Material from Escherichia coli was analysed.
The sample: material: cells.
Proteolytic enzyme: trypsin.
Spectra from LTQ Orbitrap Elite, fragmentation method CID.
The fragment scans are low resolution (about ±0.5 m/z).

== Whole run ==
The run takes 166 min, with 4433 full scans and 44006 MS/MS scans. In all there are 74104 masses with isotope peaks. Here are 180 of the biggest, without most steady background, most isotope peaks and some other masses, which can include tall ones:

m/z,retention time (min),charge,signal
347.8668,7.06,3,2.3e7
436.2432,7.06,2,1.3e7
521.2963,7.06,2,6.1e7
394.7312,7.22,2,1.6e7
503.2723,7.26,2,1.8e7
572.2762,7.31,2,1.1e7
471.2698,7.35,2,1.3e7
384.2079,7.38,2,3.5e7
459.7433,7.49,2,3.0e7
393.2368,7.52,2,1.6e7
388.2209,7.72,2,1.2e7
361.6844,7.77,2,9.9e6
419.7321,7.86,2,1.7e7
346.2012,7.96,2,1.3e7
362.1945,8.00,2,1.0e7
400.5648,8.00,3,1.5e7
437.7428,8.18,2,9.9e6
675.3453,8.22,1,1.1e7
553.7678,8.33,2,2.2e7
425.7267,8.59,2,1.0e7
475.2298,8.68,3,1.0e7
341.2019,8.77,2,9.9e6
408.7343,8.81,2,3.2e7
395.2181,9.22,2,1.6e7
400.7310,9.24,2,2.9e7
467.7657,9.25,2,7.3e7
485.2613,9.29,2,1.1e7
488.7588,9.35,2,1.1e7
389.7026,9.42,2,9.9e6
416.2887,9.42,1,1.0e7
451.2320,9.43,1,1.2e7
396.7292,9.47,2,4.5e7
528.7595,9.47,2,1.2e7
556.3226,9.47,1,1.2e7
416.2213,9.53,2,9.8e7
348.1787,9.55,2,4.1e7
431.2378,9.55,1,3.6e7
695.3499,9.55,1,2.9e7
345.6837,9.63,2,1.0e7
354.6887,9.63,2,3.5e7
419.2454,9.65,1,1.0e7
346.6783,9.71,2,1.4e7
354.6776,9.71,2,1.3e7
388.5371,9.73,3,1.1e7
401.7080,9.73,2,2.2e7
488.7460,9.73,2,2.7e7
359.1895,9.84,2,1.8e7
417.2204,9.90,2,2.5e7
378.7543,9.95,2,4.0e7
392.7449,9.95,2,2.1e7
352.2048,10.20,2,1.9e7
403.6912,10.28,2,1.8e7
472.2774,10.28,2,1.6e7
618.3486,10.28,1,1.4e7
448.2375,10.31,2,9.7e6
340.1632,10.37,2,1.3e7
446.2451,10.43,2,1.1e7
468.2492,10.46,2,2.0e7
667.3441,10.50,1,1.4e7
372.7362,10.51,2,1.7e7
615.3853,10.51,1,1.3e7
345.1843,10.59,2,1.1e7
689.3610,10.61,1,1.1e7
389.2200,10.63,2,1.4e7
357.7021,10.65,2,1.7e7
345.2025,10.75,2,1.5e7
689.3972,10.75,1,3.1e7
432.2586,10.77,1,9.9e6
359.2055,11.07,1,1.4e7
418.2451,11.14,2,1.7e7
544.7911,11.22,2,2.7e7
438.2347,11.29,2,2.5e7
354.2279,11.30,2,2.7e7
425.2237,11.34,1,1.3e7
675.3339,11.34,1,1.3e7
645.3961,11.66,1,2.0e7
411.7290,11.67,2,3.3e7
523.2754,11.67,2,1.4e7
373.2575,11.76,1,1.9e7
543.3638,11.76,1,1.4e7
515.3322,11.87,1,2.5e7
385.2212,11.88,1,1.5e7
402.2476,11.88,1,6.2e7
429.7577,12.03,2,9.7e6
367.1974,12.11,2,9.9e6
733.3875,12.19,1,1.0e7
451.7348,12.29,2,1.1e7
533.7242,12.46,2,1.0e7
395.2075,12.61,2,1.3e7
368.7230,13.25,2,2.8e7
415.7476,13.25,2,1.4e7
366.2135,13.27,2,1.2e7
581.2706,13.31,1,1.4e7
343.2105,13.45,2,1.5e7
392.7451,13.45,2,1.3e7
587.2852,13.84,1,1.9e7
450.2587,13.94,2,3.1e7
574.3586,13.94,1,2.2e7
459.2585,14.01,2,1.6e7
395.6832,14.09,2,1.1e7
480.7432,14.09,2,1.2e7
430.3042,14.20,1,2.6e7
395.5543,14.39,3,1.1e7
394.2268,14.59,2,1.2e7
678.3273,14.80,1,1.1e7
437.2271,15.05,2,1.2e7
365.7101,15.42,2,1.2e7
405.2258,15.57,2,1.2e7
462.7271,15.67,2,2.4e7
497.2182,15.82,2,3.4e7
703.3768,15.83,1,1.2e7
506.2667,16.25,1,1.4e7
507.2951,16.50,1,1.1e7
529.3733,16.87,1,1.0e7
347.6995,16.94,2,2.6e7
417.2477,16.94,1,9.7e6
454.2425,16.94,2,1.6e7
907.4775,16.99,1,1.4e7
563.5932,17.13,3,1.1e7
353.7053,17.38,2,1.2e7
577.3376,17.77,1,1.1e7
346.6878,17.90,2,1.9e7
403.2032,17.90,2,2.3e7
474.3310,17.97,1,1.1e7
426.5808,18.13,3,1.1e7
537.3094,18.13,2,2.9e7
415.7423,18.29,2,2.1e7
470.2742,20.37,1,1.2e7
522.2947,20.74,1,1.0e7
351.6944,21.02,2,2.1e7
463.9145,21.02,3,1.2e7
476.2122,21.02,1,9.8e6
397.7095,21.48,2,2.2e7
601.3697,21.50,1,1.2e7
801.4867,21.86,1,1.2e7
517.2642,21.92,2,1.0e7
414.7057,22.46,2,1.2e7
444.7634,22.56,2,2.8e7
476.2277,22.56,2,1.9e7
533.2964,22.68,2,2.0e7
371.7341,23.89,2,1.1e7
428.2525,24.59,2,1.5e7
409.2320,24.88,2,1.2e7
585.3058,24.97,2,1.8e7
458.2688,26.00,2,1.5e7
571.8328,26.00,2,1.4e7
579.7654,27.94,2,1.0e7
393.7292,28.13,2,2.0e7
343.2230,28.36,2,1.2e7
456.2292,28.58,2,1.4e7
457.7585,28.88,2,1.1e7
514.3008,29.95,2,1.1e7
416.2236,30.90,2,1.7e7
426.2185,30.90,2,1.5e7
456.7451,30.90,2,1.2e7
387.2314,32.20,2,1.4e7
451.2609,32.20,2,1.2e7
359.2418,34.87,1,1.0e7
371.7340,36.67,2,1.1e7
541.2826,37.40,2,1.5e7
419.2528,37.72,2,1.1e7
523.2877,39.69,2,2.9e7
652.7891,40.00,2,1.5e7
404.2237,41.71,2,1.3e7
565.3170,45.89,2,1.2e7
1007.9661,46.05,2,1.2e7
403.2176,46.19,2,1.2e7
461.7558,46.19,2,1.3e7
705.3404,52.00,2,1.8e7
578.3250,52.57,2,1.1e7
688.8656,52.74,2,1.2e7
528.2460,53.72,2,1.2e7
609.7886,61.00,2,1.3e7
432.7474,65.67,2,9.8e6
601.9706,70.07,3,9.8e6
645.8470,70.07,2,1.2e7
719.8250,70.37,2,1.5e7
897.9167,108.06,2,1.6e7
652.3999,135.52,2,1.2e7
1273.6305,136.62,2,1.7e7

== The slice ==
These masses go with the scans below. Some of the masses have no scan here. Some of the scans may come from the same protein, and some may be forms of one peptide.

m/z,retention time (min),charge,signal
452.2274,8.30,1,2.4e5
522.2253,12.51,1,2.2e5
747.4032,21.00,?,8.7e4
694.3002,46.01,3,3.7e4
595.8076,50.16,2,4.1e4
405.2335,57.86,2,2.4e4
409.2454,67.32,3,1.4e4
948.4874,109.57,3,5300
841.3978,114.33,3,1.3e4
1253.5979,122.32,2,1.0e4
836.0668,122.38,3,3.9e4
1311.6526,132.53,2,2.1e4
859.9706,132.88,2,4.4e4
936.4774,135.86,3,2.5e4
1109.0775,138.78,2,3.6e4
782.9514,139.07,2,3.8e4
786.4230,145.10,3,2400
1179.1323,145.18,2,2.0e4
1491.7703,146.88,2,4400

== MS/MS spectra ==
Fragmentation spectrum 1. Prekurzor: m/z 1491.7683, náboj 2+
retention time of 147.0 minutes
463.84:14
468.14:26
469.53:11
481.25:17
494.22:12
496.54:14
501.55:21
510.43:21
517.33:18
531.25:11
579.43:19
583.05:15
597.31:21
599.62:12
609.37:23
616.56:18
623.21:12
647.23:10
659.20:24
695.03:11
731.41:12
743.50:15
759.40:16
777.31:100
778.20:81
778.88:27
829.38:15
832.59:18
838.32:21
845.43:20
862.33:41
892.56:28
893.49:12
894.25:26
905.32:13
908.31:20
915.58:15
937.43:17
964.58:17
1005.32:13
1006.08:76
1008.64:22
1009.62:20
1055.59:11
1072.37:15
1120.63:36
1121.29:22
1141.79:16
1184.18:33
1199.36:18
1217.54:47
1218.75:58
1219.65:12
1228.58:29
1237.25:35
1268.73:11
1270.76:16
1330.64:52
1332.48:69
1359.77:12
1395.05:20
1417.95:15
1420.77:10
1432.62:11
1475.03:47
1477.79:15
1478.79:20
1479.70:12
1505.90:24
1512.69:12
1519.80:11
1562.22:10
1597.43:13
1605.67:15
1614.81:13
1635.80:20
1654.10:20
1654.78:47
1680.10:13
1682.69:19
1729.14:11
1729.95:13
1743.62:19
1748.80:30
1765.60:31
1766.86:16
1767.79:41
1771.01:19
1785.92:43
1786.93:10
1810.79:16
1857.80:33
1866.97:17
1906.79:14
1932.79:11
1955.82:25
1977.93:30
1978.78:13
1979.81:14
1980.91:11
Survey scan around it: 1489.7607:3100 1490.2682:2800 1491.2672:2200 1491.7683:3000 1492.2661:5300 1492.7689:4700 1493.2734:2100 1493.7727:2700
Proposed sequence: [-17.0265]-QTLAISTDTLVAGNHFLPDIDPADLAYK (99%)
Peak assignments: y(4)+ 494.22, y(5)+ 609.37, y(7)+ 777.31, y(8)+ 892.56, y(9)+ 1005.32, y(10)+ 1120.63, y(11)+ 1217.54, y(12)+ 1330.64, y(13)+ 1477.79, y(14)+ 1614.81, y(16)+ 1785.92, y(18)+ 1955.82, y(23)++ 1237.25, b(5)+ 510.43, b(6)+ 597.31, b(15)+ 1505.90, b(19)+ 1977.93, y(7)-H2O+ 759.40, b(16)-NH3+ 1635.80, b(17)-NH3+ 1748.80, y(8)+ isotope 893.49, y(16)+ isotope 1786.93, b(19)+ isotope 1978.78

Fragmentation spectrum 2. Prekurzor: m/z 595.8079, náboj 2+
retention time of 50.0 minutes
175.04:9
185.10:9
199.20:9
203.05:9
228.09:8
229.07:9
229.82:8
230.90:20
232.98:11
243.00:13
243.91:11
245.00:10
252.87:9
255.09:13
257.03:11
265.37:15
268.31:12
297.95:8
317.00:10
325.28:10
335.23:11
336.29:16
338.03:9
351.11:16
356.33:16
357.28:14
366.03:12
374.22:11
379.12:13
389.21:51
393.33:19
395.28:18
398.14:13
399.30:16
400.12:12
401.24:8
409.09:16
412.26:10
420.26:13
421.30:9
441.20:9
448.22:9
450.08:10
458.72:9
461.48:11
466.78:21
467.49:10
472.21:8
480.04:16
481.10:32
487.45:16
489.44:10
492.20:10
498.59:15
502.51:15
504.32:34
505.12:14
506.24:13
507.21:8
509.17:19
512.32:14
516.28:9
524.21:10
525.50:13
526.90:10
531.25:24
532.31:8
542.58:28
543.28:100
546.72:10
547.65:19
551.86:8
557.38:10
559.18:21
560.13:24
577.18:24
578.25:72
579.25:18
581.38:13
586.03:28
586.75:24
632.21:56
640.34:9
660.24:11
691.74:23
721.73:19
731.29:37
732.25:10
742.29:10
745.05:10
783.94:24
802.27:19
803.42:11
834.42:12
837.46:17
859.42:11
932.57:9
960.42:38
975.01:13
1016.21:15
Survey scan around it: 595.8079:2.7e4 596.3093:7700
Proposed sequence: EDKSAEGVSIR (55%); else another sequence or form (45%)
Peak assignments: y(1)+ 175.04, y(7)+ 731.29, y(5)+ or b(5)+ 531.25, b(6)+ or y(6)+ 660.24, p-H2O++ 586.75, y(7)+ isotope 732.25

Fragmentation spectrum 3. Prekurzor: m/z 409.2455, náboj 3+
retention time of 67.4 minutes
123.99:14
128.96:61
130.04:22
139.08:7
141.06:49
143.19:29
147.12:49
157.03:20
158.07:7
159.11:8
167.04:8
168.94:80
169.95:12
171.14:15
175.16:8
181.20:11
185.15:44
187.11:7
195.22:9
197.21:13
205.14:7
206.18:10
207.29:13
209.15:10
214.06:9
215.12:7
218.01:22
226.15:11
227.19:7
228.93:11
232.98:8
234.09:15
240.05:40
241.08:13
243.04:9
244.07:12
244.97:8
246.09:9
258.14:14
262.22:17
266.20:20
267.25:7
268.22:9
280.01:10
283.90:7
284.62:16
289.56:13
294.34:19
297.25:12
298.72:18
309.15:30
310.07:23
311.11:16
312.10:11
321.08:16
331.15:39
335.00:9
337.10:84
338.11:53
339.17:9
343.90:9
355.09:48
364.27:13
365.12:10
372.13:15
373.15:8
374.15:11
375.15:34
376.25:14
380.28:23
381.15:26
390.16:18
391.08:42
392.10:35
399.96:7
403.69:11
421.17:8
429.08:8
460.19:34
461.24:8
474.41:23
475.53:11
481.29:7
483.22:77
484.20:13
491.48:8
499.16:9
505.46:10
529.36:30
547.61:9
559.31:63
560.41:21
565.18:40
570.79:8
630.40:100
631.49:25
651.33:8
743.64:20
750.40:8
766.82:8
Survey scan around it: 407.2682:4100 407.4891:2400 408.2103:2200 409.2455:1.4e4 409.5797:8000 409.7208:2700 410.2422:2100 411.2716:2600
Proposed sequence: PAADKLAVELAK (99%)
Peak assignments: y(1)+ 147.12, y(2)+ 218.01, y(3)+ 331.15, y(4)+ 460.19, y(5)+ 559.31, y(6)+ 630.40, y(7)++ 372.13, y(10)++ 529.36, y(11)++ 565.18, b(2)+ 168.94, b(3)+ 240.05, b(4)+ 355.09, b(5)+ 483.22, b(6)++ 298.72, b(4)-H2O+ 337.10, a(2)+ 141.06, y(4)+ isotope 461.24, b(5)+ isotope 484.20, y(5)+ isotope 560.41, y(6)+ isotope 631.49

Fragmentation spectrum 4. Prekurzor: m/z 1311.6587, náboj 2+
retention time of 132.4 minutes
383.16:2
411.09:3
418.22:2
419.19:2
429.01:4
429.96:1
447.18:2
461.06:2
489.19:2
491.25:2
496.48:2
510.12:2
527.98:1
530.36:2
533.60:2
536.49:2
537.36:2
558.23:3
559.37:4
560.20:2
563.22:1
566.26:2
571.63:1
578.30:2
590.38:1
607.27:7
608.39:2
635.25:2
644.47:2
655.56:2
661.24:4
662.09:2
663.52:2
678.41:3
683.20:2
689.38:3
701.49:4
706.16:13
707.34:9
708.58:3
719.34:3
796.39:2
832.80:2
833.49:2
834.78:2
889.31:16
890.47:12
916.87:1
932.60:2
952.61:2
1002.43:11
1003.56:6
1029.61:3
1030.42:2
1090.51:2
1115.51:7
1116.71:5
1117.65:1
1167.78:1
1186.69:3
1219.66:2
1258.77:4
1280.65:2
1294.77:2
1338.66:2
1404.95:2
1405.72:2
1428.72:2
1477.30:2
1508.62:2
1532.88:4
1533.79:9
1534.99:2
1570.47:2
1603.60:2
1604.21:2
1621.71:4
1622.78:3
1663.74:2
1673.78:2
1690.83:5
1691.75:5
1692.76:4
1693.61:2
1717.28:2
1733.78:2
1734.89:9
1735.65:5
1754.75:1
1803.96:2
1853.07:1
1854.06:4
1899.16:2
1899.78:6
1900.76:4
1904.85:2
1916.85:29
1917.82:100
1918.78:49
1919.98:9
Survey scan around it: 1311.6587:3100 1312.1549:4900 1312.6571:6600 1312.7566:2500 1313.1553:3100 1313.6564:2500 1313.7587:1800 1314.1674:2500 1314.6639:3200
Proposed sequence: FMQEAVPEGTGAM[+15.9949]AAIIGLDDASIAK (90%)
Peak assignments: y(4)+ 418.22, y(5)+ 489.19, y(7)+ 719.34, y(9)+ 889.31, y(10)+ 1002.43, y(11)+ 1115.51, y(12)+ 1186.69, y(16)+ 1532.88, y(18)+ 1690.83, y(20)+ 1916.85, b(5)+ 607.27, b(6)+ 706.16, b(17)+ 1733.78, y(20)-NH3+ 1899.78, b(6)-NH3+ 689.38, a(6)+ 678.41, b(5)+ isotope 608.39, y(10)+ isotope 1003.56, y(18)+ isotope 1691.75, y(20)-NH3+ isotope 1900.76

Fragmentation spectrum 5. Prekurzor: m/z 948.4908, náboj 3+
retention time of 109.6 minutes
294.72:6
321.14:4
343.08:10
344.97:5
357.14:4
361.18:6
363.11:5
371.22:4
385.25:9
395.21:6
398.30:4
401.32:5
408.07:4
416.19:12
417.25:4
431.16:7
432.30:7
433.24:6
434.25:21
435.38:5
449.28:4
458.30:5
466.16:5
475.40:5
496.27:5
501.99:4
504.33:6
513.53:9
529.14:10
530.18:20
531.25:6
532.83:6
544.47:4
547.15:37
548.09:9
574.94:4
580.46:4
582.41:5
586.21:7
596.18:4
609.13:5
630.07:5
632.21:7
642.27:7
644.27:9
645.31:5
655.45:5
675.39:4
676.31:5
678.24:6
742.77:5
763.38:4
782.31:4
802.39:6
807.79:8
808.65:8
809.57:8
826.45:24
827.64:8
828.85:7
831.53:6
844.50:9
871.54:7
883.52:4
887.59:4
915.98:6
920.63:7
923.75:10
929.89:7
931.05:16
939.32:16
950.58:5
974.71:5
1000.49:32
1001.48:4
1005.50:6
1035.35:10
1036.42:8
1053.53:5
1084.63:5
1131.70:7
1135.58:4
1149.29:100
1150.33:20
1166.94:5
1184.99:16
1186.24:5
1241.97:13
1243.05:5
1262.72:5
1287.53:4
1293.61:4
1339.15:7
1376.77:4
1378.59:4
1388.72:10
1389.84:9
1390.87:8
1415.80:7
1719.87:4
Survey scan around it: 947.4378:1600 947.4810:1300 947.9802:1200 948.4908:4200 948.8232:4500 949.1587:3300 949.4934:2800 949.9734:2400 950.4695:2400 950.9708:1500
Proposed sequence: ITFNAPTVPVVNNVDVKC[+57.0215]ETNGDAIR (90%)
Peak assignments: y(9)+ 1035.35, y(11)+ 1262.72, y(18)++ 1000.49, y(21)++ 1149.29, y(22)++ 1184.99, y(23)++ 1241.97, b(5)+ 547.15, b(6)+ 644.27, b(5)-H2O+ 529.14, b(5)-NH3+ 530.18, b(8)-H2O+ 826.45, b(5)+ isotope 548.09, b(8)-H2O+ isotope 827.64, y(9)+ isotope 1036.42

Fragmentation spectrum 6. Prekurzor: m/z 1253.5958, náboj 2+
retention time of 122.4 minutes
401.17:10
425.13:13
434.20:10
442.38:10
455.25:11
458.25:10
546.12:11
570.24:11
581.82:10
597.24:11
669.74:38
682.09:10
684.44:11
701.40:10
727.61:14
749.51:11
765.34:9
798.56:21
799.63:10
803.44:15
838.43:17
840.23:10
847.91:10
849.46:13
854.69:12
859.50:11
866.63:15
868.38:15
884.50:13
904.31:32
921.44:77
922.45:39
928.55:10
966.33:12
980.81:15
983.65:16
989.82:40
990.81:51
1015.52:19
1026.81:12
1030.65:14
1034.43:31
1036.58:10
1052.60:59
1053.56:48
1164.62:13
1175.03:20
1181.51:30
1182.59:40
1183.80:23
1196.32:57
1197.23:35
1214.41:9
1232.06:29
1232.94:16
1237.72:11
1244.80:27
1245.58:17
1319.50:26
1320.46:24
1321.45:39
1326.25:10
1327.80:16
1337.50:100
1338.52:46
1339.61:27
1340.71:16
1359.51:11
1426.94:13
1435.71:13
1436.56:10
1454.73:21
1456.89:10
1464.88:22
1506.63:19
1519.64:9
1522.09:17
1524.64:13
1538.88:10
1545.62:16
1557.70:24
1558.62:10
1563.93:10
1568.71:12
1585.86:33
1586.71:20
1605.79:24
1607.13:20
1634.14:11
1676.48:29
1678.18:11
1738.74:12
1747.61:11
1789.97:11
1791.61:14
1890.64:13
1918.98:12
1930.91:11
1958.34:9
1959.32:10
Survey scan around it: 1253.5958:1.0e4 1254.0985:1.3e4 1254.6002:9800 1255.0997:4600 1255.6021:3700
Proposed sequence: DVTPDATLAVADREMPGFGEQMR (90%)
Peak assignments: y(3)+ 434.20, y(8)+ 921.44, y(9)+ 1052.60, y(10)+ 1181.51, y(11)+ 1337.50, y(11)++ 669.74, y(18)++ 989.82, y(22)++ 1196.32, b(9)+ 884.50, b(10)+ 983.65, b(14)+ 1454.73, b(15)+ 1585.86, y(9)-H2O+ 1034.43, y(13)-NH3+ 1506.63, b(11)-H2O+ 1036.58, b(15)-NH3+ 1568.71, y(16)++ or y(8)-NH3+ 904.31, p-H2O++ 1244.80, y(8)+ isotope 922.45, y(9)+ isotope 1053.56, y(11)+ isotope 1338.52, b(15)+ isotope 1586.71

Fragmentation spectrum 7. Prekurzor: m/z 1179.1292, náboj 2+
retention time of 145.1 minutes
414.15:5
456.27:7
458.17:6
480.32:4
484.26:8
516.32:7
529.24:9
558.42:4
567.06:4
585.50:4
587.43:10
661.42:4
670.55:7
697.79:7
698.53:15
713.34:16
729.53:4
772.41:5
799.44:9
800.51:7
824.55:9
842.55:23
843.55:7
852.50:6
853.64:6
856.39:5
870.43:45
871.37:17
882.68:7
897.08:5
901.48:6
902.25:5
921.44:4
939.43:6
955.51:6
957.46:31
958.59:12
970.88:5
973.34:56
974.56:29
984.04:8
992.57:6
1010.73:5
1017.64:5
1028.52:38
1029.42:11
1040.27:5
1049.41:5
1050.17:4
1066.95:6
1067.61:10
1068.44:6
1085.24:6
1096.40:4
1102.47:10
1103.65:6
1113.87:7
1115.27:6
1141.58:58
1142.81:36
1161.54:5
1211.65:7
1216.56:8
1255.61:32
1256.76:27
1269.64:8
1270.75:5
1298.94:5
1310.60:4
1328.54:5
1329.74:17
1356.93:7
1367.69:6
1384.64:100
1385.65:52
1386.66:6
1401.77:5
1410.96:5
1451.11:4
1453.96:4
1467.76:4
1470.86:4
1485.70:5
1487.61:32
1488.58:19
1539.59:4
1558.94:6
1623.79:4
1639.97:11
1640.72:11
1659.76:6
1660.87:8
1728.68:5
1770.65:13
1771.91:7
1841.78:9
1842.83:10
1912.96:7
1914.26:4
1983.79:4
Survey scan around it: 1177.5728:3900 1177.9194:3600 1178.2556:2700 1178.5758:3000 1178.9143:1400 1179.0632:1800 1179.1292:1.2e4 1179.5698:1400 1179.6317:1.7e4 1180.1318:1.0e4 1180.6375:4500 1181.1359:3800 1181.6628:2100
Proposed sequence: RIVDTLTASALNEPSAMAAALEL (99%)
Peak assignments: y(5)+ 516.32, y(6)+ 587.43, y(10)+ 973.34, y(11)+ 1102.47, y(12)+ 1216.56, y(13)+ 1329.74, y(15)+ 1487.61, y(17)+ 1659.76, b(4)+ 484.26, b(6)+ 698.53, b(7)+ 799.44, b(8)+ 870.43, b(9)+ 957.46, b(10)+ 1028.52, b(11)+ 1141.58, b(12)+ 1255.61, b(13)+ 1384.64, b(16)+ 1639.97, b(17)+ 1770.65, b(18)+ 1841.78, b(19)+ 1912.96, b(20)+ 1983.79, y(10)-H2O+ 955.51, b(8)-H2O+ 852.50, b(9)-H2O+ 939.43, b(13)-NH3+ 1367.69, a(4)+ 456.27, a(8)+ 842.55, b(8)+ isotope 871.37, b(9)+ isotope 958.59, b(10)+ isotope 1029.42, y(11)+ isotope 1103.65, b(12)+ isotope 1256.76, b(13)+ isotope 1385.65, y(15)+ isotope 1488.58, b(18)+ isotope 1842.83

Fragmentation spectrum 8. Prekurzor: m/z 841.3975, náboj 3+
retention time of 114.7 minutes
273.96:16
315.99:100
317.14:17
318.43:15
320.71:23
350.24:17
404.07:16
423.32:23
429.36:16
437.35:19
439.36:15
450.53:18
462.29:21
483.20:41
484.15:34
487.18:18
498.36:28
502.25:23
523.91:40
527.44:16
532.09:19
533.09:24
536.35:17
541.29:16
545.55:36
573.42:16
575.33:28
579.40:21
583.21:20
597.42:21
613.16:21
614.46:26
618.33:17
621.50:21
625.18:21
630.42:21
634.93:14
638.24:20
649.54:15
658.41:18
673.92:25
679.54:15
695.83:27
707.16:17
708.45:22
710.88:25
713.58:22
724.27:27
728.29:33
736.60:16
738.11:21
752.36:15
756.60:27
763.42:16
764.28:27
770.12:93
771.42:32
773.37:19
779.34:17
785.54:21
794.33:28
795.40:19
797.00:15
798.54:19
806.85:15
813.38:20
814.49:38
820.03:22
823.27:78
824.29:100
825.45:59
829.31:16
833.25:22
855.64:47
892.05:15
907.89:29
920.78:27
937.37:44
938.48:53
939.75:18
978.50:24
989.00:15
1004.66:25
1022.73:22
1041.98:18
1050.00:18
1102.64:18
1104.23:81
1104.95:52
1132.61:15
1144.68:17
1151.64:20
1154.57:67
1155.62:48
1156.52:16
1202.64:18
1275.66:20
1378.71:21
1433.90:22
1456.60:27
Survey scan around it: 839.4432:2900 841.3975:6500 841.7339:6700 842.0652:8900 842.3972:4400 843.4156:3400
Proposed sequence: DVTPDATLAVADREMPGFGEQM[+15.9949]R (90%)
Peak assignments: y(4)+ 579.40, y(8)+ 937.37, y(14)++ 820.03, y(15)++ 855.64, y(20)++ 1104.23, y(21)++ 1154.57, b(3)+ 315.99, b(8)+ 813.38, b(14)++ 728.29, y(21)+++ or y(13)++ 770.12

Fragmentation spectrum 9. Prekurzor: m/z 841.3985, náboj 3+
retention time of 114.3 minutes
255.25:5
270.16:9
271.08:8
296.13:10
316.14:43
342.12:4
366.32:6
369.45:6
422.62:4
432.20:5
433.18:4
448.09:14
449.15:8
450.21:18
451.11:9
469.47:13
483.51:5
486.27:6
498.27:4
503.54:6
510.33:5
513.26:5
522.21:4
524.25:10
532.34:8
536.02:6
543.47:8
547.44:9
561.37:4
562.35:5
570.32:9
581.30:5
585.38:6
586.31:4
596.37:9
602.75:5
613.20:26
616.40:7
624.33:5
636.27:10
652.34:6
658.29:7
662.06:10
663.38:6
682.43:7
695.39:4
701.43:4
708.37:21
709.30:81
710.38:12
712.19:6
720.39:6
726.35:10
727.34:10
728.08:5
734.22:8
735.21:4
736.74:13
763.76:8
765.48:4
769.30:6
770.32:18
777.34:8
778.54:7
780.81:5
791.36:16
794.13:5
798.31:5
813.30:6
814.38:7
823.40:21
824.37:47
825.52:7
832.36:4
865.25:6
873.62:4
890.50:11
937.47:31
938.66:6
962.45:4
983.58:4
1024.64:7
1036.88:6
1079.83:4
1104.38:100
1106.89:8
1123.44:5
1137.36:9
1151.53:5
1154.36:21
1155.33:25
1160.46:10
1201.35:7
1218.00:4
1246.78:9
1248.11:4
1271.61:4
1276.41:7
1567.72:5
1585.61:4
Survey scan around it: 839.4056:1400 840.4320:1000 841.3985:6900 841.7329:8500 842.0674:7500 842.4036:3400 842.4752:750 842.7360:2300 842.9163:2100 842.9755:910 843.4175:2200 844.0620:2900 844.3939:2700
Same precursor as scan 8 and at about the same time. Shared peaks include that scan's b(3)+, b(8)+, b(14)++, y(8)+, y(20)++ and y(21)++.
Proposed sequence: DVTPDATLAVADREMPGFGEQM[+15.9949]R (99%)
Peak assignments: y(3)+ 450.21, y(5)+ 636.27, y(8)+ 937.47, y(8)++ 469.47, y(17)++ 962.45, y(20)++ 1104.38, y(20)+++ 736.74, y(21)++ 1154.36, b(3)+ 316.14, b(8)+ 813.30, b(10)+ 983.58, b(12)++ 585.38, b(13)++ 663.38, b(14)++ 728.08, b(15)+ 1585.61, y(3)-H2O+ 432.20, y(7)-NH3+ 823.40, b(6)-H2O+ 581.30, b(12)-H2O+ 1151.53, b(15)-H2O+ 1567.72, y(13)++ or y(21)+++ 770.32, y(8)+ isotope 938.66

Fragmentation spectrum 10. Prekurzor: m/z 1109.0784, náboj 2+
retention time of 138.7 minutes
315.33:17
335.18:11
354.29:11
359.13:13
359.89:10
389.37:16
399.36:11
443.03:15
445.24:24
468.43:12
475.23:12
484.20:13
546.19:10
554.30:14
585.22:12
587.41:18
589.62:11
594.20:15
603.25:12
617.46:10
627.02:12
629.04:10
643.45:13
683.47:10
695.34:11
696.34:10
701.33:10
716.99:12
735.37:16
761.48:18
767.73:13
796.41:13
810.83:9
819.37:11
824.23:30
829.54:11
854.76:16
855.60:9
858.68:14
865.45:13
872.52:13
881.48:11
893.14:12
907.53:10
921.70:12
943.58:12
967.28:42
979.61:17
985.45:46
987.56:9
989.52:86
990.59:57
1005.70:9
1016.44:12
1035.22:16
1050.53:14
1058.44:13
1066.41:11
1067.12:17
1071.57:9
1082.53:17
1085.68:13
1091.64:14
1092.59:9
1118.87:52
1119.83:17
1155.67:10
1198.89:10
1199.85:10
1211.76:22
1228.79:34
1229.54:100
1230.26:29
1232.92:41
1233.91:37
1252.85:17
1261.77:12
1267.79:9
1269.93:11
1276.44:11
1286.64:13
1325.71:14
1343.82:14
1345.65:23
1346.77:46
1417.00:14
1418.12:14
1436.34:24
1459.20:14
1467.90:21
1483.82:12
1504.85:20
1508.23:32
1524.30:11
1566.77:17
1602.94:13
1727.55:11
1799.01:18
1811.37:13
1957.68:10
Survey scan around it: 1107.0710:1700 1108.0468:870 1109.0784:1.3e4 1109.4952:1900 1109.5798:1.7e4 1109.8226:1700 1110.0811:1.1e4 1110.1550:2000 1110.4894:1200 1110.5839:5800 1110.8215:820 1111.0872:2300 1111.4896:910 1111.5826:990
Proposed sequence: IVDTLTASALNEPSAM[+15.9949]AAALEL (90%)
Peak assignments: y(4)+ 445.24, y(6)+ 587.41, y(10)+ 989.52, y(11)+ 1118.87, y(12)+ 1232.92, y(13)+ 1345.65, b(6)+ 643.45, b(9)+ 872.52, b(10)+ 985.45, b(12)+ 1228.79, b(13)+ 1325.71, b(15)+ 1483.82, b(11)-NH3+ 1082.53, y(10)+ isotope 990.59, y(11)+ isotope 1119.83, y(12)+ isotope 1233.91

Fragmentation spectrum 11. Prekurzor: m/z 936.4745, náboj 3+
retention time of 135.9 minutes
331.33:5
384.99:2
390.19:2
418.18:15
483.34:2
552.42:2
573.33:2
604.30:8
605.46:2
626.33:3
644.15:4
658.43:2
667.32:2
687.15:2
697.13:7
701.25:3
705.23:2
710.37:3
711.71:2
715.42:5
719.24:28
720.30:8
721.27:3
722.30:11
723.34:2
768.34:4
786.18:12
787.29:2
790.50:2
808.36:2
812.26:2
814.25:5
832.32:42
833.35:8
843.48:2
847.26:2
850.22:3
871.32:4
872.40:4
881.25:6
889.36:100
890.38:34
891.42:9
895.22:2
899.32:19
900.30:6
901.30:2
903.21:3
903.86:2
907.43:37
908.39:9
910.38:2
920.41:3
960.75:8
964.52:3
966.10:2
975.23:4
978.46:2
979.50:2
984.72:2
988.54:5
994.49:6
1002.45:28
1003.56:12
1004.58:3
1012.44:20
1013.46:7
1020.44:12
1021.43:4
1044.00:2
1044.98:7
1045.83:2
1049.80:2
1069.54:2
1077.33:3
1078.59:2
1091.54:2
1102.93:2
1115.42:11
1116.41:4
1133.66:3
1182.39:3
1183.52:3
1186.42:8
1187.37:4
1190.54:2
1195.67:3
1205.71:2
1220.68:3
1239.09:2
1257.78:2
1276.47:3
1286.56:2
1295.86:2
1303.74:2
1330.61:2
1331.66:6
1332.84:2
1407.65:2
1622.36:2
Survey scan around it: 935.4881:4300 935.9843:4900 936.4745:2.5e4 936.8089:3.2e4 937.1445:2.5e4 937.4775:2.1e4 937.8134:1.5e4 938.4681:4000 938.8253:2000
Relative to scan 4, this peptide measures about 185.10 Da heavier. Recurring here: that scan's y(4)+, y(7)+, y(9)+ and y(10)+.
Proposed sequence: GKFM[+15.9949]QEAVPEGTGAMAAIIGLDDASIAK (99%)
Peak assignments: y(4)+ 418.18, y(6)+ 604.30, y(7)+ 719.24, y(8)+ 832.32, y(9)+ 889.36, y(10)+ 1002.45, b(7)+ 808.36, b(8)+ 907.43, b(11)+ 1190.54, b(14)++ 710.37, b(20)++ 988.54, b(21)++ 1044.98, b(24)++ 1195.67, y(9)-H2O+ 871.32, y(15)-NH3++ 722.30, b(13)-H2O+ 1330.61, b(10)-H2O+ or y(11)+ 1115.42, y(6)+ isotope 605.46, y(7)+ isotope 720.30, y(8)+ isotope 833.35, y(9)+ isotope 890.38, b(8)+ isotope 908.39, y(10)+ isotope 1003.56

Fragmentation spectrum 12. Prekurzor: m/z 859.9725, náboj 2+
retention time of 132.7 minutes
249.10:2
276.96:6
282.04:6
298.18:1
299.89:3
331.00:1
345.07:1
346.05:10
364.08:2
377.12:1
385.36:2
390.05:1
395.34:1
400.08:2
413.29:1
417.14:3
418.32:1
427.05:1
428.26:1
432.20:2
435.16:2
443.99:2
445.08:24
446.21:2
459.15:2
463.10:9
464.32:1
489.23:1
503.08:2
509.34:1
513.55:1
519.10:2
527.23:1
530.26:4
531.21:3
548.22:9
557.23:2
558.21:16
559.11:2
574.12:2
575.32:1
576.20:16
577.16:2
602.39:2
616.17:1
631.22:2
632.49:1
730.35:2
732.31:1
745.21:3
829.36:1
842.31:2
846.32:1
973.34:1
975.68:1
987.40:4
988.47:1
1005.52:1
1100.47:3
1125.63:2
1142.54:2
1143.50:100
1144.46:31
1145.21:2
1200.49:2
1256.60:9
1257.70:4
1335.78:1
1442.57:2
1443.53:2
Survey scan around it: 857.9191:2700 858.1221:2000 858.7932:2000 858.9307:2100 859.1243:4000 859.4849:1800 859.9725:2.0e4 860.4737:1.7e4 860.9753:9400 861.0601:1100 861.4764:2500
Proposed sequence: YLSVIPAEDVIAATEK (99%)
Peak assignments: y(5)+ 519.10, y(11)+ 1143.50, y(12)+ 1256.60, b(2)+ 276.96, b(4)+ 463.10, b(5)+ 576.20, b(3)-H2O+ 346.05, b(4)-H2O+ 445.08, b(5)-H2O+ 558.21, a(2)+ 249.10, a(4)+ 435.16, a(5)+ 548.22, b(4)-H2O+ isotope 446.21, b(5)-H2O+ isotope 559.11, b(5)+ isotope 577.16, y(11)+ isotope 1144.46, y(12)+ isotope 1257.70

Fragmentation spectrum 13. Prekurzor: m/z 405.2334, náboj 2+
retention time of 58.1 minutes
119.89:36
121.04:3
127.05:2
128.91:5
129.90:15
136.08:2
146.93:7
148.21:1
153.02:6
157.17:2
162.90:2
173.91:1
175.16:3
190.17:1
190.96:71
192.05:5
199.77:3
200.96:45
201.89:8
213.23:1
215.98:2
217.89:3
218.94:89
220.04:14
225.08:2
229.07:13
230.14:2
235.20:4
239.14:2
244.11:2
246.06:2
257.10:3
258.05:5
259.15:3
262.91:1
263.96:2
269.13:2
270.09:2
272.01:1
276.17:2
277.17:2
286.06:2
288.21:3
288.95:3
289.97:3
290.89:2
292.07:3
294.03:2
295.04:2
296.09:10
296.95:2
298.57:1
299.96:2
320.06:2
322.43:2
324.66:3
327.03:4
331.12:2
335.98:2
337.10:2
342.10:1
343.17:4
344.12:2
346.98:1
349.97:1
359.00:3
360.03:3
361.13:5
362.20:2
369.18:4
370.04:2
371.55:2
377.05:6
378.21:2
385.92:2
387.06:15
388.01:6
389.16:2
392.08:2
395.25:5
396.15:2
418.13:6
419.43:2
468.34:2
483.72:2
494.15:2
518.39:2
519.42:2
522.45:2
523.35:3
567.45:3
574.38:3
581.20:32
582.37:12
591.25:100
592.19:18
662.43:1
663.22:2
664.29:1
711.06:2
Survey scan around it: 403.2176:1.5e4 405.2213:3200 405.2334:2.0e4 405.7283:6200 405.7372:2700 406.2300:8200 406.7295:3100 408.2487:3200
Proposed sequence: FAPYLAK (99%)
Peak assignments: y(1)+ 146.93, y(2)+ 217.89, y(3)+ 331.12, y(5)+ 591.25, y(5)++ 296.09, b(2)+ 218.94, y(1)-NH3+ 129.90, b(2)-H2O+ 200.96, a(2)+ 190.96, immonium Y 136.08

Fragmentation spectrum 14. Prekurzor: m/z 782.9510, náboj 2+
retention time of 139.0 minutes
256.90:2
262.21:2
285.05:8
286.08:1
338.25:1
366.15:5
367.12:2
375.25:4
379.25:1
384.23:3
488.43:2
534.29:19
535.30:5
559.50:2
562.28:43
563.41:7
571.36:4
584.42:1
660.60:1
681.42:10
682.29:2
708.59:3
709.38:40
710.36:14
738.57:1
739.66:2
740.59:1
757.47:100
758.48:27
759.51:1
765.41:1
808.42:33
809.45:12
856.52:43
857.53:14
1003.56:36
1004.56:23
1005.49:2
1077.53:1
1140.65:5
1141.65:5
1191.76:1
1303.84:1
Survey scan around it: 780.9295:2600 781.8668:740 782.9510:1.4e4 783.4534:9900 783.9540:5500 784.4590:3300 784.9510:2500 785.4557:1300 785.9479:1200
Proposed sequence: [-17.0265]-QISLHFVPTAILSR (99%)
Peak assignments: y(3)+ 375.25, y(4)+ 488.43, y(7)+ 757.47, y(8)+ 856.52, y(9)+ 1003.56, y(10)+ 1140.65, b(5)+ 562.28, b(6)+ 709.38, b(7)+ 808.42, b(10)+ 1077.53, a(5)+ 534.29, a(6)+ 681.42, b(5)+ isotope 563.41, b(6)+ isotope 710.36, y(7)+ isotope 758.48, b(7)+ isotope 809.45, y(8)+ isotope 857.53, y(9)+ isotope 1004.56

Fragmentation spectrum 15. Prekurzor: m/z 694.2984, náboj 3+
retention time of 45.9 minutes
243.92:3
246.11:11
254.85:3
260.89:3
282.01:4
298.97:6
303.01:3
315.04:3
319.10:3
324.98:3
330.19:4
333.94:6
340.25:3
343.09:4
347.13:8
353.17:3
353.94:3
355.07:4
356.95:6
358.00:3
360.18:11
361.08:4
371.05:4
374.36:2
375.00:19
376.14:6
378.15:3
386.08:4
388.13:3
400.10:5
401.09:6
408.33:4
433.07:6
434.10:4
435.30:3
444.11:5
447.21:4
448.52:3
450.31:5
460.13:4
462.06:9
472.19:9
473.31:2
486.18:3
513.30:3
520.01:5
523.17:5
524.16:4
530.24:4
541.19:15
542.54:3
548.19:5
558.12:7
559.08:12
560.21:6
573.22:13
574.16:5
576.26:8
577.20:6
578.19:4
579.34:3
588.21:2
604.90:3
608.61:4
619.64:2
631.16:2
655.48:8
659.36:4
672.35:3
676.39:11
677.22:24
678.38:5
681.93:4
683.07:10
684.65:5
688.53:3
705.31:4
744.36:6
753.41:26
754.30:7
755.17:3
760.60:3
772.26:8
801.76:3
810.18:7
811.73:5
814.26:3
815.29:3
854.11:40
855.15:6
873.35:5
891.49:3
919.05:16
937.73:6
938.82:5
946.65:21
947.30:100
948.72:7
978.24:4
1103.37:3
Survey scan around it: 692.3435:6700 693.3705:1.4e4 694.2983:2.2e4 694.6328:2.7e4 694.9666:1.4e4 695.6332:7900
Proposed sequence: unknown

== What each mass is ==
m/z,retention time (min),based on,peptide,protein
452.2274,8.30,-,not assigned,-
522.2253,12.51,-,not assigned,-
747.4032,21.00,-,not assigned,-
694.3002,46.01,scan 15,not assigned,-
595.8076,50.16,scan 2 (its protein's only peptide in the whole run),EDKSAEGVSIR (uncertain),"yncI, if the peptide is right (rests on one peptide)"
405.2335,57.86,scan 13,FAPYLAK,dsdA
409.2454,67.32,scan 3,PAADKLAVELAK,fabD
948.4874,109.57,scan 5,ITFNAPTVPVVNNVDVKC[+57.0215]ETNGDAIR,fabD
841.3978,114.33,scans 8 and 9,DVTPDATLAVADREMPGFGEQM[+15.9949]R,mog
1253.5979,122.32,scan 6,DVTPDATLAVADREMPGFGEQMR,mog
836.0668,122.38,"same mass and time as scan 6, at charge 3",DVTPDATLAVADREMPGFGEQMR,mog
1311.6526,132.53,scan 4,FMQEAVPEGTGAM[+15.9949]AAIIGLDDASIAK,fabD
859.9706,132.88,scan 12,YLSVIPAEDVIAATEK,waaQ
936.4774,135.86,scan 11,GKFM[+15.9949]QEAVPEGTGAMAAIIGLDDASIAK,fabD
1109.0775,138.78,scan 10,IVDTLTASALNEPSAM[+15.9949]AAALEL,fabD
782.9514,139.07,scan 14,[-17.0265]-QISLHFVPTAILSR,mog
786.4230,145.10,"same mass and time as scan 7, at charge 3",RIVDTLTASALNEPSAMAAALEL,fabD
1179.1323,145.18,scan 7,RIVDTLTASALNEPSAMAAALEL,fabD
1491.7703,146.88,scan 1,[-17.0265]-QTLAISTDTLVAGNHFLPDIDPADLAYK,thiL

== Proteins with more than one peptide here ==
- Scans 3, 4, 5, 7, 10 and 11: 6 peptides of Malonyl CoA-acyl carrier protein transacylase (fabD, P0AAI9). These scans cover residues 118-145, 207-244 and 287-309 of its 309 residues.
- Scans 6, 8, 9 and 14: 2 peptides of Molybdopterin adenylyltransferase (mog, P0AF04). These scans cover residues 82-118 of its 195 residues.